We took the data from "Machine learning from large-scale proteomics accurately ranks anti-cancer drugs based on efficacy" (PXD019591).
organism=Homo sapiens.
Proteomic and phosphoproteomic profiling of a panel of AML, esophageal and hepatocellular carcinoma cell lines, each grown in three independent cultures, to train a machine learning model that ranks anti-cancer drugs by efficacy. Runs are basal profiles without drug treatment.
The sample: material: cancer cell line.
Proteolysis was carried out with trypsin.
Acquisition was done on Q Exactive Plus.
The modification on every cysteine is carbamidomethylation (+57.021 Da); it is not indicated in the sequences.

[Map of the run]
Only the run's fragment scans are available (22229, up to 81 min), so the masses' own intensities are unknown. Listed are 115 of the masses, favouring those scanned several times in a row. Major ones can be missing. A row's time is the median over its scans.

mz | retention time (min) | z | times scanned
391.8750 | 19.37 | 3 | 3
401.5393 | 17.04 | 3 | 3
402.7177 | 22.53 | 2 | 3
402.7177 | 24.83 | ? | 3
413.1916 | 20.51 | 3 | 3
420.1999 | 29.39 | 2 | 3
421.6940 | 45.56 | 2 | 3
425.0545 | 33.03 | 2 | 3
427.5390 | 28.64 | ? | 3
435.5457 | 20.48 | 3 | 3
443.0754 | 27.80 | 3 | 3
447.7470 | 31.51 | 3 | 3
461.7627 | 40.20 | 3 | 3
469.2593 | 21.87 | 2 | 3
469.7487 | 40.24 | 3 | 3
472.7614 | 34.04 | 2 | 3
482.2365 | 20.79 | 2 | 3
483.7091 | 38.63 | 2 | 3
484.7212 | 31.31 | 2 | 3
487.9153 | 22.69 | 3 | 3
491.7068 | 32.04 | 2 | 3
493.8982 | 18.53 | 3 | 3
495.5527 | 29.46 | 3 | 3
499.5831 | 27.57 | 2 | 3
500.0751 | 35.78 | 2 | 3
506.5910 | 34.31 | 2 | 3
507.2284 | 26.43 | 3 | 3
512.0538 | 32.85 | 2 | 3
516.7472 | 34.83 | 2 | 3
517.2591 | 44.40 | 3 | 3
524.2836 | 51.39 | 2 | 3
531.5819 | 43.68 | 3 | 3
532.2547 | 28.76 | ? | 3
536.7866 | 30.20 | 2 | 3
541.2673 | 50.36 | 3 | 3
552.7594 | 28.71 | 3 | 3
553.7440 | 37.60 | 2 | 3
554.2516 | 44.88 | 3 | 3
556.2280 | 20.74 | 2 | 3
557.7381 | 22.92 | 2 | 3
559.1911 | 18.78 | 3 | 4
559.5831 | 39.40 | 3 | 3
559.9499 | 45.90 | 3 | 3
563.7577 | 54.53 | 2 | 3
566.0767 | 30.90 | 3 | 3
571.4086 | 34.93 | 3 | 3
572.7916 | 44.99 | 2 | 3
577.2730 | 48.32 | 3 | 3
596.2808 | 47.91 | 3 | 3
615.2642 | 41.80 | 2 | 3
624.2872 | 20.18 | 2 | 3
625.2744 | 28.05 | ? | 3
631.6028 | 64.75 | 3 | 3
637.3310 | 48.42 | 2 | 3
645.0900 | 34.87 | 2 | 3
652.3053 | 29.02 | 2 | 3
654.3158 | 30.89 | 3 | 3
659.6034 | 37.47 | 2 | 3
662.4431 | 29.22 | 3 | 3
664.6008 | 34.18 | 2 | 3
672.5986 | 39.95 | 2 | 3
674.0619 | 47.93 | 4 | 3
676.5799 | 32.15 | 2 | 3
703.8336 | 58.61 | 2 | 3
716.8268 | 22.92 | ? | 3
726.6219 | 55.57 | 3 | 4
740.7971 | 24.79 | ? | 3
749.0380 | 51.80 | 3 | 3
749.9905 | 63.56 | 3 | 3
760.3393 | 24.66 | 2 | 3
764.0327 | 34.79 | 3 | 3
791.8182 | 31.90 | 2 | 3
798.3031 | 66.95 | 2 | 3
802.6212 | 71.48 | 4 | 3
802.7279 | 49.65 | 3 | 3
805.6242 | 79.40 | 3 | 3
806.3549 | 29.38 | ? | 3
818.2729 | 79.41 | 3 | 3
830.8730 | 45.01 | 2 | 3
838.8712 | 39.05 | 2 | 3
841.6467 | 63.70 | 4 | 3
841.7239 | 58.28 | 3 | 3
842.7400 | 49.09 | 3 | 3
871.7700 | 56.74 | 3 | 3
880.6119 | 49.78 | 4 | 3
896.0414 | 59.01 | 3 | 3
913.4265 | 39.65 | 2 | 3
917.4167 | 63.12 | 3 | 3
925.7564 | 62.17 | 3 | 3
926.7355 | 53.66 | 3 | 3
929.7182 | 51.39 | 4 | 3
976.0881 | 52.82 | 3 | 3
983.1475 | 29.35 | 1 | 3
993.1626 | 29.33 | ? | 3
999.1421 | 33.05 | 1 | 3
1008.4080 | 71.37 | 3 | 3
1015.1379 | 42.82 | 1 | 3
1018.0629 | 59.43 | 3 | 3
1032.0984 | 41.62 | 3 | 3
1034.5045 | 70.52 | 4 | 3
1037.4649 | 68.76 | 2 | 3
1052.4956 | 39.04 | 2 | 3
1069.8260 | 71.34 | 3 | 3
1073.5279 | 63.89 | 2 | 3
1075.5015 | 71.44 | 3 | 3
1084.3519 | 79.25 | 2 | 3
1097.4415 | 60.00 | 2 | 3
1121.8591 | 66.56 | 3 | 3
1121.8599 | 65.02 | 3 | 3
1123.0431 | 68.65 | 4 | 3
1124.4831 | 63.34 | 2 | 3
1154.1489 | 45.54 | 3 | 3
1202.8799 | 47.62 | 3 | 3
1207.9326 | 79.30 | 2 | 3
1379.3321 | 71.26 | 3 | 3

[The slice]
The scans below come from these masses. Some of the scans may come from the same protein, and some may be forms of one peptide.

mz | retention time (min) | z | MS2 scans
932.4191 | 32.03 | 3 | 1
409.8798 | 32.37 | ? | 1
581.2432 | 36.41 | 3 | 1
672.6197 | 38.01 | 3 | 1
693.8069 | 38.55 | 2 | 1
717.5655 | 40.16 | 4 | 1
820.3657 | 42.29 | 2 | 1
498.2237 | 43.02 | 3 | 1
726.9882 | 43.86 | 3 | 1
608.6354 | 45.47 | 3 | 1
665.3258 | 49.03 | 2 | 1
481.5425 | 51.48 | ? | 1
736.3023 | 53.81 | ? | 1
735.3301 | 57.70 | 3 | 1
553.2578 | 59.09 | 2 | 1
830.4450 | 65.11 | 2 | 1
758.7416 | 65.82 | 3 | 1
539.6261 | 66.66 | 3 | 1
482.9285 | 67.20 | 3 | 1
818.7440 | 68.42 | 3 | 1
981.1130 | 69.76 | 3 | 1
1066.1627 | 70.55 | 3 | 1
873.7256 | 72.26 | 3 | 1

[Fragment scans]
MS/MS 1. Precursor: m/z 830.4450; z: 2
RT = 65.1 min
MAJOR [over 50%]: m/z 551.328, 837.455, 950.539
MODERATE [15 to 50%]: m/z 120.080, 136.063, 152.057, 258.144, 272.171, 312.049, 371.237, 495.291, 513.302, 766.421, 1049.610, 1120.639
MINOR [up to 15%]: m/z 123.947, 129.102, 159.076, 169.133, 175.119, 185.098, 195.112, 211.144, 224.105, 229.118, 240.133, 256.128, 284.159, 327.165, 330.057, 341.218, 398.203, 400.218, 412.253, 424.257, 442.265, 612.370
Likeliest peptide: TGVLAAVLASQPS[+79.9663]IPR
Est. probability: 98%
Protein: RalBP1-associated Eps domain-containing protein 1 (REPS1, Q96D71)
Identified fragments: y1 = 175.119, y2 = 272.171, b2 = 159.076, b3 = 258.144, b5 = 442.265, b6 = 513.302, b7 = 612.370, y5-H3PO4 = 551.328, y7-H3PO4 = 766.421, y8-H3PO4 = 837.455, y9-H3PO4 = 950.539, y10-H3PO4 = 1049.610, y11-H3PO4 = 1120.639, b3-H2O = 240.133, b5-H2O = 424.257, b6-H2O = 495.291, int IP = 211.144, int GVLA = 341.218, int LASQ = 400.218

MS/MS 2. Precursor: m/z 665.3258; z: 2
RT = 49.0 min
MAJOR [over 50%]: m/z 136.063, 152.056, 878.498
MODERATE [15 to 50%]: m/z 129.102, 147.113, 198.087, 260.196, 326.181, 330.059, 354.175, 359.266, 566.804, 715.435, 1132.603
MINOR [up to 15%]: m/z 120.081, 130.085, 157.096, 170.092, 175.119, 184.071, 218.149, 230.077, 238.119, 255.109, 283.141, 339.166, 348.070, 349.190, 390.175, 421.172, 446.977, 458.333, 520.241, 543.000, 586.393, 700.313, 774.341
Likeliest peptide: VGS[+79.9663]GAYEQVVIK
Est. probability: 99%
Protein: EEIG family member 2 (EEIG2, Q5T8I3)
Identified fragments: y1 = 147.113, y2 = 260.196, y3 = 359.266, y4 = 458.333, y5 = 586.393, y6 = 715.435, y7 = 878.498, b2 = 157.096, y1-NH3 = 130.085, y11-H3PO4 = 1132.603, y11-H3PO4++ = 566.804, b4-H3PO4 = 283.141, b5-H3PO4 = 354.175, b8-H3PO4 = 774.341, a2 = 129.102, int YEQ = 421.172, int YEQV = 520.241

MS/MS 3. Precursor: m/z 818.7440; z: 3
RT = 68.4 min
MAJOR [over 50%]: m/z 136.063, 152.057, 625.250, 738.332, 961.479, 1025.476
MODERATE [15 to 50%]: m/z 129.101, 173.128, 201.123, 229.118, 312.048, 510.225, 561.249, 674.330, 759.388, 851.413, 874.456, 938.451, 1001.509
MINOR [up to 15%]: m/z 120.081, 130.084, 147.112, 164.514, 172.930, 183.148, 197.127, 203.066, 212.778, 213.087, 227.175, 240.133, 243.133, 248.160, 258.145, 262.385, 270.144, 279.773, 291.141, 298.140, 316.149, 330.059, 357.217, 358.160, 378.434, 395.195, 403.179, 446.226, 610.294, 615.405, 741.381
Likeliest peptide: EKVSSIDLEIDSLSSLLDDM[+15.9949]TK
Est. probability: 99%
Protein: Zyxin (ZYX, Q15942)
Identified fragments: y1 = 147.112, y2 = 248.160, y3 = 395.195, y4 = 510.225, y5 = 625.250, y6 = 738.332, y7 = 851.413, y8 = 938.451, y9 = 1025.476, b2 = 258.145, b3 = 357.217, b7 = 759.388, b9 = 1001.509, y1-H2O = 129.101, y1-NH3 = 130.084, y4-CH4SO = 446.226, y5-CH4SO = 561.249, y6-CH4SO = 674.330, y9-CH4SO = 961.479, b2-H2O = 240.133, b7-H2O = 741.381, int SI-CO = 173.128, int SI = 201.123, int DS = 203.066, int LL = 227.175, int ID = 229.118, int LE = 243.133, int SID-H2O = 298.140, int SID = 316.149, int DLE = 358.160, int SSID = 403.179

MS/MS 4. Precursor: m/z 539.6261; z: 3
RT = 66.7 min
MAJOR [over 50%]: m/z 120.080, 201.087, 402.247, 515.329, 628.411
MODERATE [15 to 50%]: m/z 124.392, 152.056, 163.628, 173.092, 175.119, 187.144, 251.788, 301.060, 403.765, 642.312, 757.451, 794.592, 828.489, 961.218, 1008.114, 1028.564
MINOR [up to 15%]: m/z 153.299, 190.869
Likeliest peptide: AEAGFLAEAELLNLR
Est. probability: 99%
Protein: Transketolase (TKT, P29401)
Identified fragments: y1 = 175.119, y3 = 402.247, y4 = 515.329, y5 = 628.411, y6 = 757.451, y7 = 828.489, y9 = 1028.564, b2 = 201.087, b7-H2O = 642.312, a2 = 173.092, imm. F = 120.080

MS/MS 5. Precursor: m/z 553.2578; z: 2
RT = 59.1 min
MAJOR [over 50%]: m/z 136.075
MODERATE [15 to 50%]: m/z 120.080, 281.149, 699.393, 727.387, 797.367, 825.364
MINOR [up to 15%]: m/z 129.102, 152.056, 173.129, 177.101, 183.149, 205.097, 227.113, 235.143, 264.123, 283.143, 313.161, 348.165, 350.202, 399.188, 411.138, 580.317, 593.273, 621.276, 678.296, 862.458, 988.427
Likeliest peptide: SRS[+79.9663]PLGFYV
Est. probability: 95%
Lower-ranked matches: S[+79.9663]RSPLGFYV (confidence 5%)
Localization is not certain.
Protein: RNA-binding protein 12B (RBM12B, Q8IXT5)
Identified fragments for the first candidate: y2 = 281.149, b3 = 411.138, b5 = 621.276, b6 = 678.296, b7 = 825.364, b8 = 988.427, b2-NH3 = 227.113, b3-H3PO4 = 313.161, b6-H3PO4 = 580.317, b7-H3PO4 = 727.387, a7 = 797.367, int GF-CO = 177.101, int GF = 205.097, imm. F = 120.080, imm. Y = 136.075

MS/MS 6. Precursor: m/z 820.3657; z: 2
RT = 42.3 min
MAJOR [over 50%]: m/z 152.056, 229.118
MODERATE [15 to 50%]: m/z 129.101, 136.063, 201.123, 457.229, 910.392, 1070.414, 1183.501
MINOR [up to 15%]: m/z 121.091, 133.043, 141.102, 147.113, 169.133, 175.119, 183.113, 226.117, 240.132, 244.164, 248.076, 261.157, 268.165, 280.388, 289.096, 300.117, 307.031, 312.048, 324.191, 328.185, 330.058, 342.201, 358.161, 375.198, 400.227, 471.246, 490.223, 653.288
Likeliest peptide: VEVEICGAEYDNNK
Est. probability: 99%
Protein: 1-phosphatidylinositol 4,5-bisphosphate phosphodiesterase gamma-2 (PLCG2, P16885)
Identified fragments: y1 = 147.113, y2 = 261.157, y3 = 375.198, y4 = 490.223, y5 = 653.288, y8 = 910.392, y9 = 1070.414, y10 = 1183.501, b2 = 229.118, b3 = 328.185, b4 = 457.229, y1-H2O = 129.101, a2 = 201.123, int CGA = 289.096, int VEI-H2O = 324.191, int VEI = 342.201, int EVE = 358.161, int EVEI = 471.246, imm. C(cam) = 133.043

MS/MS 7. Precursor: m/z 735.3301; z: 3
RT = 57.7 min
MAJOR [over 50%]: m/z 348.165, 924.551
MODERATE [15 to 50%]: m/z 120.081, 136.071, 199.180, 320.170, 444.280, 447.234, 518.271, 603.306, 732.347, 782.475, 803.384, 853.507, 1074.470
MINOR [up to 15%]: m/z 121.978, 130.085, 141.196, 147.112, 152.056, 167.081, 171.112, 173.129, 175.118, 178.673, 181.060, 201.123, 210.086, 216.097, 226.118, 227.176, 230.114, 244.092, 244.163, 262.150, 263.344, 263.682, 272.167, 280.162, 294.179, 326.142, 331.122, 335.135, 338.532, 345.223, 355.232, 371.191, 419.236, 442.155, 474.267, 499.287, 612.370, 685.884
Likeliest peptide: ILQSQDFSLDS[+79.9663]SAEEEGLR
Est. probability: 65%
Lower-ranked matches: ILQSQDFSLDSS[+79.9663]AEEEGLR (confidence 25%); ILQSQDFS[+79.9663]LDSSAEEEGLR (confidence 5%)
Localization is not certain.
Protein: EEIG family member 2 (EEIG2, Q5T8I3)
Identified fragments for the first candidate: y1 = 175.118, y3 = 345.223, y4 = 474.267, y5 = 603.306, y6 = 732.347, y7 = 803.384, b2 = 227.176, b3 = 355.232, y10-H3PO4 = 1074.470, a2 = 199.180, int SQD = 331.122, imm. F = 120.081

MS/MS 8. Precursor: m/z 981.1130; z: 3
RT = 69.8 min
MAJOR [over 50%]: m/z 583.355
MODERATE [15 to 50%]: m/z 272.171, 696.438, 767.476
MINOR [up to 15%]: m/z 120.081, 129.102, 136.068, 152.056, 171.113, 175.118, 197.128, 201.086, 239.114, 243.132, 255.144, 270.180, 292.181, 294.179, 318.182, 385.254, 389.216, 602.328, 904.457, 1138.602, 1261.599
Likeliest peptide: VGLFAEMTHFQAEEDGGS[+79.9663]GMALPTLPR
Est. probability: 90%
Protein: Rho guanine nucleotide exchange factor 2 (ARHGEF2, Q92974)
Identified fragments: y1 = 175.118, y2 = 272.171, y3 = 385.254, y5 = 583.355, y5++ = 292.181, y6 = 696.438, y7 = 767.476, b3 = 270.180, b11 = 1261.599, y2-NH3 = 255.144, y12-H3PO4 = 1138.602, a2 = 129.102, int GL = 171.113, int AE = 201.086, int TH = 239.114, int GLF = 318.182, int GLFA = 389.216, imm. F = 120.081

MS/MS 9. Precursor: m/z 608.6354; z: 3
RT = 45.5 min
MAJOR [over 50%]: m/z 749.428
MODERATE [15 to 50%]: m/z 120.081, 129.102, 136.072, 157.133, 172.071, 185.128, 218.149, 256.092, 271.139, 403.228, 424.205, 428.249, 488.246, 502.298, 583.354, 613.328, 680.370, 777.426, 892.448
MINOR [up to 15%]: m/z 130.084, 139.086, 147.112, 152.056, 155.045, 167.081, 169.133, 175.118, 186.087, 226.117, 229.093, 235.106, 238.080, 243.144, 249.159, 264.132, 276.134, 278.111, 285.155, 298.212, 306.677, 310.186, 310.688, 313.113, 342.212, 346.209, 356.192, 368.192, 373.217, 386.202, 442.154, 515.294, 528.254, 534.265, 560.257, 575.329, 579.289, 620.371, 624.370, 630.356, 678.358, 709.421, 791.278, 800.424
Likeliest peptide: AIIYNNNEDFQVGQAK
Est. probability: 99%
Protein: Transketolase (TKT, P29401)
Identified fragments: y1 = 147.112, y2 = 218.149, y3 = 346.209, y4 = 403.228, y5 = 502.298, y6 = 630.356, y7 = 777.426, y8 = 892.448, b2 = 185.128, b3 = 298.212, y1-H2O = 129.102, y4-NH3 = 386.202, y6-NH3 = 613.328, a2 = 157.133, int QVG = 285.155, int VGQA = 356.192, imm. F = 120.081

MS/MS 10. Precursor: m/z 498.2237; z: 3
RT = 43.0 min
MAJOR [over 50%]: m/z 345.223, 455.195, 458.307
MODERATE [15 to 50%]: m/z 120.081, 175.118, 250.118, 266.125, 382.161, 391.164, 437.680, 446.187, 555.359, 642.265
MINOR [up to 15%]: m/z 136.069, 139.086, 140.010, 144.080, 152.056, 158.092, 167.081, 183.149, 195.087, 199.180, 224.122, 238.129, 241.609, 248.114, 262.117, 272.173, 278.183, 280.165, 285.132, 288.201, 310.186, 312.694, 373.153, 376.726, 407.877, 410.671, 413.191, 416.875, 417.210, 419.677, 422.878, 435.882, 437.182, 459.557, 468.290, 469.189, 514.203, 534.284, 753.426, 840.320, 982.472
Likeliest peptide: AGHFNDES[+79.9663]PLGLR
Est. probability: 99%
Protein: Rho guanine nucleotide exchange factor 2 (ARHGEF2, Q92974)
Identified fragments: y1 = 175.118, y2 = 288.201, y3 = 345.223, y4 = 458.307, y5 = 555.359, y5++ = 278.183, b3 = 266.125, b4 = 413.191, b6 = 642.265, y1-NH3 = 158.092, y6-H3PO4++ = 312.694, y7-H3PO4 = 753.426, b3-H2O = 248.114, b8-H3PO4 = 840.320, b9-H3PO4++ = 469.189, a3 = 238.129, int GH = 195.087, int FN = 262.117, int HF = 285.132, int HFND = 514.203, imm. F = 120.081

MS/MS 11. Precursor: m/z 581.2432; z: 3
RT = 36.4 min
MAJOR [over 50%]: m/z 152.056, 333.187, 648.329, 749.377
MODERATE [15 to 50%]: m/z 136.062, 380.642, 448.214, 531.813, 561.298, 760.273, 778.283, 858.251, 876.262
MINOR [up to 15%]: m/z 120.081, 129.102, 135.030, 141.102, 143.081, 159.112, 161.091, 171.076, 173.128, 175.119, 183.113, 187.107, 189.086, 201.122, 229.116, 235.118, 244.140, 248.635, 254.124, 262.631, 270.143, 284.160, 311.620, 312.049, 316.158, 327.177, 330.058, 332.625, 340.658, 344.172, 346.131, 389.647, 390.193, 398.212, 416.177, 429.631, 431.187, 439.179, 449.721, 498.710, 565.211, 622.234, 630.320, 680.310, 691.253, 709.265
Likeliest peptide: SRT[+79.9663]AS[+79.9663]GSSVTSLDGTR
Est. probability: 80%
Lower-ranked matches: S[+79.9663]RTAS[+79.9663]GSSVTSLDGTR (confidence 15%)
Localization is not certain.
Protein: Protein NDRG1 (NDRG1, Q92597)
Identified fragments for the first candidate: y1 = 175.119, y3 = 333.187, y4 = 448.214, y5 = 561.298, y6 = 648.329, y7 = 749.377, b2 = 244.140, y3-NH3 = 316.158, y4-NH3 = 431.187, y6-H2O = 630.320, b3-H3PO4 = 327.177, b4-H3PO4 = 398.212, b5-H3PO4 = 565.211, b6-H3PO4 = 622.234, b6-H3PO4++ = 311.620, b7-H3PO4 = 709.265, b8-H2O = 876.262, b10-H3PO4++ = 498.710, int SV-CO = 159.112, int TS-CO = 161.091, int TS-H2O = 171.076, int VT-CO = 173.128, int VT-H2O = 183.113, int SV = 187.107, int TS = 189.086, int VT = 201.122, int LD = 229.116

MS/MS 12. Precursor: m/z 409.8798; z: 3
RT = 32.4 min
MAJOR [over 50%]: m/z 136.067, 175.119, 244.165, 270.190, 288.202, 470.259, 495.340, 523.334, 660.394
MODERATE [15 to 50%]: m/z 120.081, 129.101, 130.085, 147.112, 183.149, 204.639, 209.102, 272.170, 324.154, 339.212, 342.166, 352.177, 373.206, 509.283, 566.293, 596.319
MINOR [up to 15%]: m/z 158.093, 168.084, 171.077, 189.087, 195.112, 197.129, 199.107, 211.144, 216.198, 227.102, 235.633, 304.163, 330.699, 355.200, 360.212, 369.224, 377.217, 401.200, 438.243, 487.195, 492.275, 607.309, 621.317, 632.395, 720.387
Likeliest peptide: RLS[+79.9663]ALHPPEK
Est. probability: 99%
Protein: Signal recognition particle receptor subunit alpha (SRPRA, P08240)
Identified fragments: y1 = 147.112, y3 = 373.206, y4 = 470.259, y4++ = 235.633, y5 = 607.309, y5++ = 304.163, b2 = 270.190, b5 = 621.317, y1-H2O = 129.101, y1-NH3 = 130.085, y3-H2O = 355.200, b3-H3PO4 = 339.212, b5-H3PO4 = 523.334, b6-H3PO4 = 660.394, b6-H3PO4++ = 330.699, b9-H3PO4++ = 492.275, precursor-H3PO4+++ = 377.217, int PP = 195.112, int PE-CO = 199.107, int PE = 227.102, int PPE = 324.154

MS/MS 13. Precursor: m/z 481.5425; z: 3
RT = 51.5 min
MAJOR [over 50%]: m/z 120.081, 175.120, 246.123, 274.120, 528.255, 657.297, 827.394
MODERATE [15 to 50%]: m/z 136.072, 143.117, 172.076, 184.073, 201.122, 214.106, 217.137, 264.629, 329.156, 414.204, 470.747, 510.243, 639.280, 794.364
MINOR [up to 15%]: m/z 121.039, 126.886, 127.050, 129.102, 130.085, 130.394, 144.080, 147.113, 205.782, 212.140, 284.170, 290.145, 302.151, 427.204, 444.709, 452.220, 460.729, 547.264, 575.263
Likeliest peptide: GS[+79.9663]FMLGLETHDR
Est. probability: 99%
Protein: COP9 signalosome complex subunit 5 (COPS5, Q92905)
Identified fragments: y1 = 175.120, y2 = 290.145, y3 = 427.204, y3++ = 214.106, y4 = 528.255, y4++ = 264.629, y5 = 657.297, y5++ = 329.156, y7 = 827.394, y7++ = 414.204, y8++ = 470.747, y4-H2O = 510.243, y5-H2O = 639.280, b2-H3PO4 = 127.050, b3-H3PO4 = 274.120, b6-H3PO4 = 575.263, int MLG = 302.151, imm. F = 120.081

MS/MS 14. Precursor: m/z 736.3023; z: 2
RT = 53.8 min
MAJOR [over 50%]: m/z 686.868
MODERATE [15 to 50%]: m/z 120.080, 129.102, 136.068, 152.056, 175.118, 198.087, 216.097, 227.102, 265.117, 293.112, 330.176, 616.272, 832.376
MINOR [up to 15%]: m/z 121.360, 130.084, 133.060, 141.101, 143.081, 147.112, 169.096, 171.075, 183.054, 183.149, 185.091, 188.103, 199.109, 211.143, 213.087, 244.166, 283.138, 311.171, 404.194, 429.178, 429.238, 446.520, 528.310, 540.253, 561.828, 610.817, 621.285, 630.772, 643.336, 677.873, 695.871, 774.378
Likeliest peptide: LPEMAFS[+79.9663]PDCPK
Est. probability: 90%
Protein: Ubiquitin-like modifier-activating enzyme ATG7 (ATG7, O95352)
Identified fragments: y1 = 147.112, y2 = 244.166, y3 = 404.194, y5 = 616.272, b2 = 211.143, y1-H2O = 129.102, y1-NH3 = 130.084, y11-H3PO4++ = 630.772, a2 = 183.149, imm. F = 120.080

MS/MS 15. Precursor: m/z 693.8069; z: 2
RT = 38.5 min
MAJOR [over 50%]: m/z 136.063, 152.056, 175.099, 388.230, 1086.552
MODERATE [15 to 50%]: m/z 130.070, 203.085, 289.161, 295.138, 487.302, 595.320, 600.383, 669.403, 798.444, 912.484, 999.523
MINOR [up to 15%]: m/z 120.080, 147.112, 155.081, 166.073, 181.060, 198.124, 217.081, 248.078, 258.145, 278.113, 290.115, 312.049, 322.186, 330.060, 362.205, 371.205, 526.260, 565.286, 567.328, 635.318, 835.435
Likeliest peptide: MASSNES[+79.9663]LVVNR
Est. probability: 99%
Protein: Lamina-associated polypeptide 2, isoforms beta/gamma (TMPO, P42167)
Identified fragments: y2 = 289.161, y3 = 388.230, y4 = 487.302, y5 = 600.383, b2 = 203.085, b3 = 290.115, y3-NH3 = 371.205, y6-H3PO4 = 669.403, y7-H3PO4 = 798.444, y8-H3PO4 = 912.484, y9-H3PO4 = 999.523, y10-H3PO4 = 1086.552

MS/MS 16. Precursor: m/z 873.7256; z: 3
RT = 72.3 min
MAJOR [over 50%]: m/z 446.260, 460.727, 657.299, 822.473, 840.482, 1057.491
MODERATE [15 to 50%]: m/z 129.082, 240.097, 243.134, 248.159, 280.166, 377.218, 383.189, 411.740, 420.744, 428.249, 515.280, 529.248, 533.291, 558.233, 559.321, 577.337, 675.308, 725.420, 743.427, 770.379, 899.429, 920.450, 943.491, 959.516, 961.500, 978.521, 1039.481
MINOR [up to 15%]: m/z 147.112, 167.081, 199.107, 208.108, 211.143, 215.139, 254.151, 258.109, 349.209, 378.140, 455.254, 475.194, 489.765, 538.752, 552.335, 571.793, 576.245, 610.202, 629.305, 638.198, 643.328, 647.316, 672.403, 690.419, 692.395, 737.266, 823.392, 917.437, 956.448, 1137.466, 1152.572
Likeliest peptide: TPS[+79.9663]PLVLEGTIEQS[+79.9663]SPPLS[+79.9663]PTTK
Est. probability: 35%
Lower-ranked matches: TPS[+79.9663]PLVLEGTIEQSS[+79.9663]PPLS[+79.9663]PTTK (confidence 30%); TPS[+79.9663]PLVLEGTIEQS[+79.9663]S[+79.9663]PPLSPTTK (confidence 10%); T[+79.9663]PS[+79.9663]PLVLEGTIEQSSPPLS[+79.9663]PTTK (confidence 10%)
Localization is not certain.
Protein: Lymphocyte-specific protein 1 (LSP1, P33241)
Identified fragments for the first candidate: y1 = 147.112, y2 = 248.159, y3 = 349.209, y4 = 446.260, y7 = 823.392, y8 = 920.450, y8++ = 460.727, b2 = 199.107, b5 = 576.245, b6 = 675.308, b8 = 917.437, y4-H2O = 428.249, y5-H3PO4 = 515.280, y7-H3PO4 = 725.420, y8-H3PO4 = 822.473, y8-H3PO4++ = 411.740, y9-H3PO4++ = 455.254, y10-H3PO4++ = 538.752, b5-H2O = 558.233, b6-H3PO4 = 577.337, b6-H2O = 657.299, b7-H3PO4 = 690.419, b7-H2O = 770.379, b8-H2O = 899.429, b9-H2O = 956.448, b10-H2O = 1057.491, a6 = 647.316, int PL = 211.143, int TI = 215.139, int EQ-H2O = 240.097, int LE = 243.134, int EQ = 258.109, int S[+79.9663]PL = 378.140, int PS[+79.9663]PL = 475.194, int PLVLE = 552.335

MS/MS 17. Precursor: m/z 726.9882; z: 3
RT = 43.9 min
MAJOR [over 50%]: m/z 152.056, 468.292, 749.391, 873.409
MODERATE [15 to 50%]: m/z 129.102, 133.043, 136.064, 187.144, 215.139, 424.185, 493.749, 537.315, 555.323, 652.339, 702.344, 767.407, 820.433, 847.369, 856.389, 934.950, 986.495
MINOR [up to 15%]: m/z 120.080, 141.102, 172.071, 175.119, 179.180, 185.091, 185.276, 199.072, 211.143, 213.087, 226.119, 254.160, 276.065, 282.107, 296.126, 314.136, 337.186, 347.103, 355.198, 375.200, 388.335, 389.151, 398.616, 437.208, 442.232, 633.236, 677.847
Likeliest peptide: KPESPYGNLCDAPDS[+79.9663]PRPV
Est. probability: 99%
Protein: A-kinase anchor protein 11 (AKAP11, Q9UKA4)
Identified fragments: y2 = 215.139, y4 = 468.292, y7 = 847.369, y7++ = 424.185, b3 = 355.198, b4 = 442.232, b6 = 702.344, b8 = 873.409, b8++ = 437.208, b9 = 986.495, b9++ = 493.749, y5-H3PO4 = 537.315, y6-H3PO4 = 652.339, y7-H3PO4 = 749.391, y7-H3PO4++ = 375.200, y8-H3PO4 = 820.433, b3-H2O = 337.186, b8-NH3 = 856.389, int GN = 172.071, int SP = 185.091, int PD = 213.087, int PR = 254.160, int CD = 276.065, int PES-H2O = 296.126, int PES = 314.136, int CDA = 347.103, int LCD = 389.151, int PDS[+79.9663]PR = 633.236, imm. C(cam) = 133.043

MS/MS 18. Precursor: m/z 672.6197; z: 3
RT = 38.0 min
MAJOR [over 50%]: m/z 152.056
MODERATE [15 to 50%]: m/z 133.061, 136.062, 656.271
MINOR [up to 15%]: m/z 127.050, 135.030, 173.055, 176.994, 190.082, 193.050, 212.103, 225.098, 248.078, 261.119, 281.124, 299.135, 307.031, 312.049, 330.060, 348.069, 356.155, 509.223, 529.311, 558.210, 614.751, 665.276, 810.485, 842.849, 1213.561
Likeliest peptide: SHTS[+79.9663]EGAHLDITPNSGAAGN
Est. probability: 55%
Lower-ranked matches: SHT[+79.9663]SEGAHLDITPNSGAAGN (confidence 30%); S[+79.9663]HTSEGAHLDITPNSGAAGN (confidence 5%)
Localization is not certain.
Protein: Protein NDRG1 (NDRG1, Q92597)
Identified fragments for the first candidate: y1 = 133.061, y2 = 190.082, y3 = 261.119, b2 = 225.098, b10++ = 558.210, b11++ = 614.751, b12++ = 665.276, b16++ = 842.849, y2-NH3 = 173.055, b10-H3PO4++ = 509.223, b12-H2O++ = 656.271, int PNS-H2O = 281.124, int PNS = 299.135, int PNSG = 356.155

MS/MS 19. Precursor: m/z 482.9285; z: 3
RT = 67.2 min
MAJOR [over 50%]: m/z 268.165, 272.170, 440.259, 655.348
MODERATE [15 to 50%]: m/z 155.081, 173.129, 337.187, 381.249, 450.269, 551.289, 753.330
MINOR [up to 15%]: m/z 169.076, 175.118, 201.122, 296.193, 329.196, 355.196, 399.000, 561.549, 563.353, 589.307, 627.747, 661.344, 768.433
Likeliest peptide: LSLPGLLSQVS[+79.9663]PR
Est. probability: 95%
Protein: Alsin (ALS2, Q96Q42)
Identified fragments: y1 = 175.118, y2 = 272.170, y6 = 753.330, b2 = 201.122, y4-H3PO4 = 440.259, y6-H3PO4 = 655.348, y7-H3PO4 = 768.433, b3-H2O = 296.193, b6-H2O = 563.353, a2 = 173.129, precursor-H3PO4+++ = 450.269, int PG = 155.081, int LPG = 268.165, int SLPG = 355.196, int LPGL = 381.249

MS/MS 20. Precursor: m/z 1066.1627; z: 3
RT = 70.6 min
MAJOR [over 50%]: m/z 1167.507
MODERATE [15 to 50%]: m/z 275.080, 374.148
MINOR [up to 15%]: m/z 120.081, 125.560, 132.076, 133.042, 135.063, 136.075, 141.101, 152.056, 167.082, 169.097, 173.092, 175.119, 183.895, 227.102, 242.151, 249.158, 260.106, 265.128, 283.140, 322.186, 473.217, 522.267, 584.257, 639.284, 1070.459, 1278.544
Likeliest peptide: NCVVLSDIHIDIMDYIQPATCTDAEFR
Est. probability: 90%
Protein: Coatomer subunit beta (COPB1, P53618)
Identified fragments: y1 = 175.119, y2 = 322.186, y4 = 522.267, y9 = 1070.459, y10 = 1167.507, y10++ = 584.257, b2 = 275.080, b3 = 374.148, b4 = 473.217, y11-NH3 = 1278.544, y11-H2O++ = 639.284, int PA-CO = 141.101, int PA = 169.097, int AT = 173.092, int IQ = 242.151, int CV = 260.106, imm. F = 120.081, imm. C(cam) = 133.042, imm. Y = 136.075

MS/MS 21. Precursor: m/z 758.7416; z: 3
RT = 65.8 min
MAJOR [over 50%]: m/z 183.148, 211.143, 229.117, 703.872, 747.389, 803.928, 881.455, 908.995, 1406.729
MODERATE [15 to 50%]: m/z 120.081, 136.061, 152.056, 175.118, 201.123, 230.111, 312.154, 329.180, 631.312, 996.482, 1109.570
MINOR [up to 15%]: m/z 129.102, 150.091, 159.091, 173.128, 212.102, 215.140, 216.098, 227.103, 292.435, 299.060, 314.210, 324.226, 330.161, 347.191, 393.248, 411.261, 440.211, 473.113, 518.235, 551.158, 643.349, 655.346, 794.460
Likeliest peptide: LDTQPILSPSILDHLINNDR
Est. probability: 99%
Protein: Nonsense-mediated mRNA decay factor SMG9 (SMG9, Q9H0W8)
Identified fragments: y1 = 175.118, y4 = 518.235, y5 = 631.312, y7 = 881.455, y8 = 996.482, y9 = 1109.570, y11++ = 655.346, y12 = 1406.729, y12++ = 703.872, y13++ = 747.389, y14++ = 803.928, y16++ = 908.995, b2 = 229.117, b3 = 330.161, b3-H2O = 312.154, b4-H2O = 440.211, a2 = 201.123, int PI-CO = 183.148, int PI = 211.143, int TQ-H2O = 212.102, int TQ = 230.111, int PIL = 324.226, int PILS = 411.261

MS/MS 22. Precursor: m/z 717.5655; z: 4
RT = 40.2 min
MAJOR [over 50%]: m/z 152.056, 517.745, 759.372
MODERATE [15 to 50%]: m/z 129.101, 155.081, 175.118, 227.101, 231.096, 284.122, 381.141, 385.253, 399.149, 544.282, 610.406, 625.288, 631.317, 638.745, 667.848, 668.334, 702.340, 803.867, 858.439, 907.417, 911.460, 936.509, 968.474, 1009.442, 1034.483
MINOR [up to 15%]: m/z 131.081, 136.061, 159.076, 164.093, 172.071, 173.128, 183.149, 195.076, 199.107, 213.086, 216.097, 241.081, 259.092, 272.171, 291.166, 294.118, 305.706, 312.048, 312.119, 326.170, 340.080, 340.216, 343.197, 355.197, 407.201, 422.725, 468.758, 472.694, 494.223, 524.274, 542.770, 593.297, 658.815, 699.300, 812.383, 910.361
Likeliest peptide: EEASLLSHS[+79.9663]PGTSNQSQPCS[+79.9663]PKPIR
Est. probability: 40%
Lower-ranked matches: EEASLLS[+79.9663]HSPGTSNQSQPCS[+79.9663]PKPIR (confidence 15%); EEAS[+79.9663]LLSHSPGTSNQSQPCS[+79.9663]PKPIR (confidence 15%); EEASLLSHSPGTS[+79.9663]NQSQPCS[+79.9663]PKPIR (confidence 5%)
Localization is not certain.
Protein: mRNA (2'-O-methyladenosine-N(6)-)-methyltransferase (PCIF1, Q9H4Z3)
Identified fragments for the first candidate: y1 = 175.118, y3 = 385.253, y5 = 610.406, y5++ = 305.706, y8 = 1034.483, y8++ = 517.745, y10++ = 625.288, b2 = 259.092, y6-H3PO4++ = 340.216, y8-H3PO4 = 936.509, y8-H3PO4++ = 468.758, b2-H2O = 241.081, b3-H2O = 312.119, b4-H2O = 399.149, a2 = 231.096

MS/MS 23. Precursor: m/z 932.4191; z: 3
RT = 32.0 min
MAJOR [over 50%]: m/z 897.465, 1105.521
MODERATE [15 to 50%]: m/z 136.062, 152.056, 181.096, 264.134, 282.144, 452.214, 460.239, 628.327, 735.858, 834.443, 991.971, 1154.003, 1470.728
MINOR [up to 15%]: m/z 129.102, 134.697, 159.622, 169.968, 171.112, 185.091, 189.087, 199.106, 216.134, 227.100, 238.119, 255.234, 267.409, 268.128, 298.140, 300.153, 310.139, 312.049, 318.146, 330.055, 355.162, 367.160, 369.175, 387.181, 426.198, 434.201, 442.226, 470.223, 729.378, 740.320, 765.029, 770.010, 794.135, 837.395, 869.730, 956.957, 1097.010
Likeliest peptide: TSPTTPEASATNS[+79.9663]PCTSKPATPAPSEK
Est. probability: 60%
Lower-ranked matches: TSPTTPEAS[+79.9663]ATNSPCTSKPATPAPSEK (confidence 20%); TSPTTPEASAT[+79.9663]NSPCTSKPATPAPSEK (confidence 10%)
Localization is not certain.
Protein: Chromodomain-helicase-DNA-binding protein 3 (CHD3, Q12873)
Identified fragments for the first candidate: y4 = 460.239, y6 = 628.327, y7 = 729.378, y9 = 897.465, y14 = 1470.728, y14++ = 735.858, b2 = 189.087, b4 = 387.181, y1-H2O = 129.102, y4-H2O = 442.226, y19-H3PO4++ = 956.957, y22-H3PO4++ = 1105.521, b3-H2O = 268.128, b4-H2O = 369.175, b5-H2O = 470.223, int PT-CO = 171.112, int PT-H2O = 181.096, int SP = 185.091, int PT = 199.106, int SK = 216.134, int PE = 227.100, int PTT-H2O = 282.144, int PEA = 298.140, int PTT = 300.153

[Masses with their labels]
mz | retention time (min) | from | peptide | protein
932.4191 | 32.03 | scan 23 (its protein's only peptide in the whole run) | TSPTTPEASATNS[+79.9663]PCTSKPATPAPSEK (site uncertain) | CHD3 (rests on one peptide)
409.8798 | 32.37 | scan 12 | RLS[+79.9663]ALHPPEK | SRPRA
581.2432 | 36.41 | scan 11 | SRT[+79.9663]AS[+79.9663]GSSVTSLDGTR (site uncertain) | NDRG1
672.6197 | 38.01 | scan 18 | SHTS[+79.9663]EGAHLDITPNSGAAGN (site uncertain) | NDRG1
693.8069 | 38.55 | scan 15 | MASSNES[+79.9663]LVVNR | TMPO
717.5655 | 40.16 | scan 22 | EEASLLSHS[+79.9663]PGTSNQSQPCS[+79.9663]PKPIR (site uncertain) | PCIF1
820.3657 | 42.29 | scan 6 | VEVEICGAEYDNNK | PLCG2
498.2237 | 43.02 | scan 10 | AGHFNDES[+79.9663]PLGLR | ARHGEF2
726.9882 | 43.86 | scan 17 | KPESPYGNLCDAPDS[+79.9663]PRPV | AKAP11
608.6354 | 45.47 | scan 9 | AIIYNNNEDFQVGQAK | TKT
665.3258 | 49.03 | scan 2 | VGS[+79.9663]GAYEQVVIK | EEIG2
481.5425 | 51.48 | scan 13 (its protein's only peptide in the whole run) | GS[+79.9663]FMLGLETHDR | COPS5 (rests on one peptide)
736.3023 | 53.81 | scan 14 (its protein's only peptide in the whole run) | LPEMAFS[+79.9663]PDCPK | ATG7 (rests on one peptide)
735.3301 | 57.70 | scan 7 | ILQSQDFSLDS[+79.9663]SAEEEGLR (site uncertain) | EEIG2
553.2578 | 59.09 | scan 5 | SRS[+79.9663]PLGFYV (site uncertain) | RBM12B
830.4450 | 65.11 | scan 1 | TGVLAAVLASQPS[+79.9663]IPR | REPS1
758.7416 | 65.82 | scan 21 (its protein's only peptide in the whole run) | LDTQPILSPSILDHLINNDR | SMG9 (rests on one peptide)
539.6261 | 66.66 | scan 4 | AEAGFLAEAELLNLR | TKT
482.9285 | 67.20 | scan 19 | LSLPGLLSQVS[+79.9663]PR | ALS2
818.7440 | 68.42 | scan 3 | EKVSSIDLEIDSLSSLLDDM[+15.9949]TK | ZYX
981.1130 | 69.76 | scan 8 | VGLFAEMTHFQAEEDGGS[+79.9663]GMALPTLPR | ARHGEF2
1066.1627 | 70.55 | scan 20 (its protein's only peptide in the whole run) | NCVVLSDIHIDIMDYIQPATCTDAEFR | COPB1 (rests on one peptide)
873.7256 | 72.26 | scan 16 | TPS[+79.9663]PLVLEGTIEQS[+79.9663]SPPLS[+79.9663]PTTK (site uncertain) | LSP1

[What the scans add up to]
- Scans 2 and 7: 2 peptides of EEIG family member 2 (EEIG2, Q5T8I3). These scans cover residues 310-328 and 348-359 of its 360 residues.
- Scans 4 and 9: 2 peptides of Transketolase (TKT, P29401). These scans cover residues 87-101 and 478-493 of its 623 residues.
- Scans 8 and 10: 2 peptides of Rho guanine nucleotide exchange factor 2 (ARHGEF2, Q92974). These scans cover residues 156-168 and 612-638 of its 986 residues.
- Scans 11 and 18: 2 peptides of Protein NDRG1 (NDRG1, Q92597). These scans cover residues 326-341 and 364-383 of its 394 residues.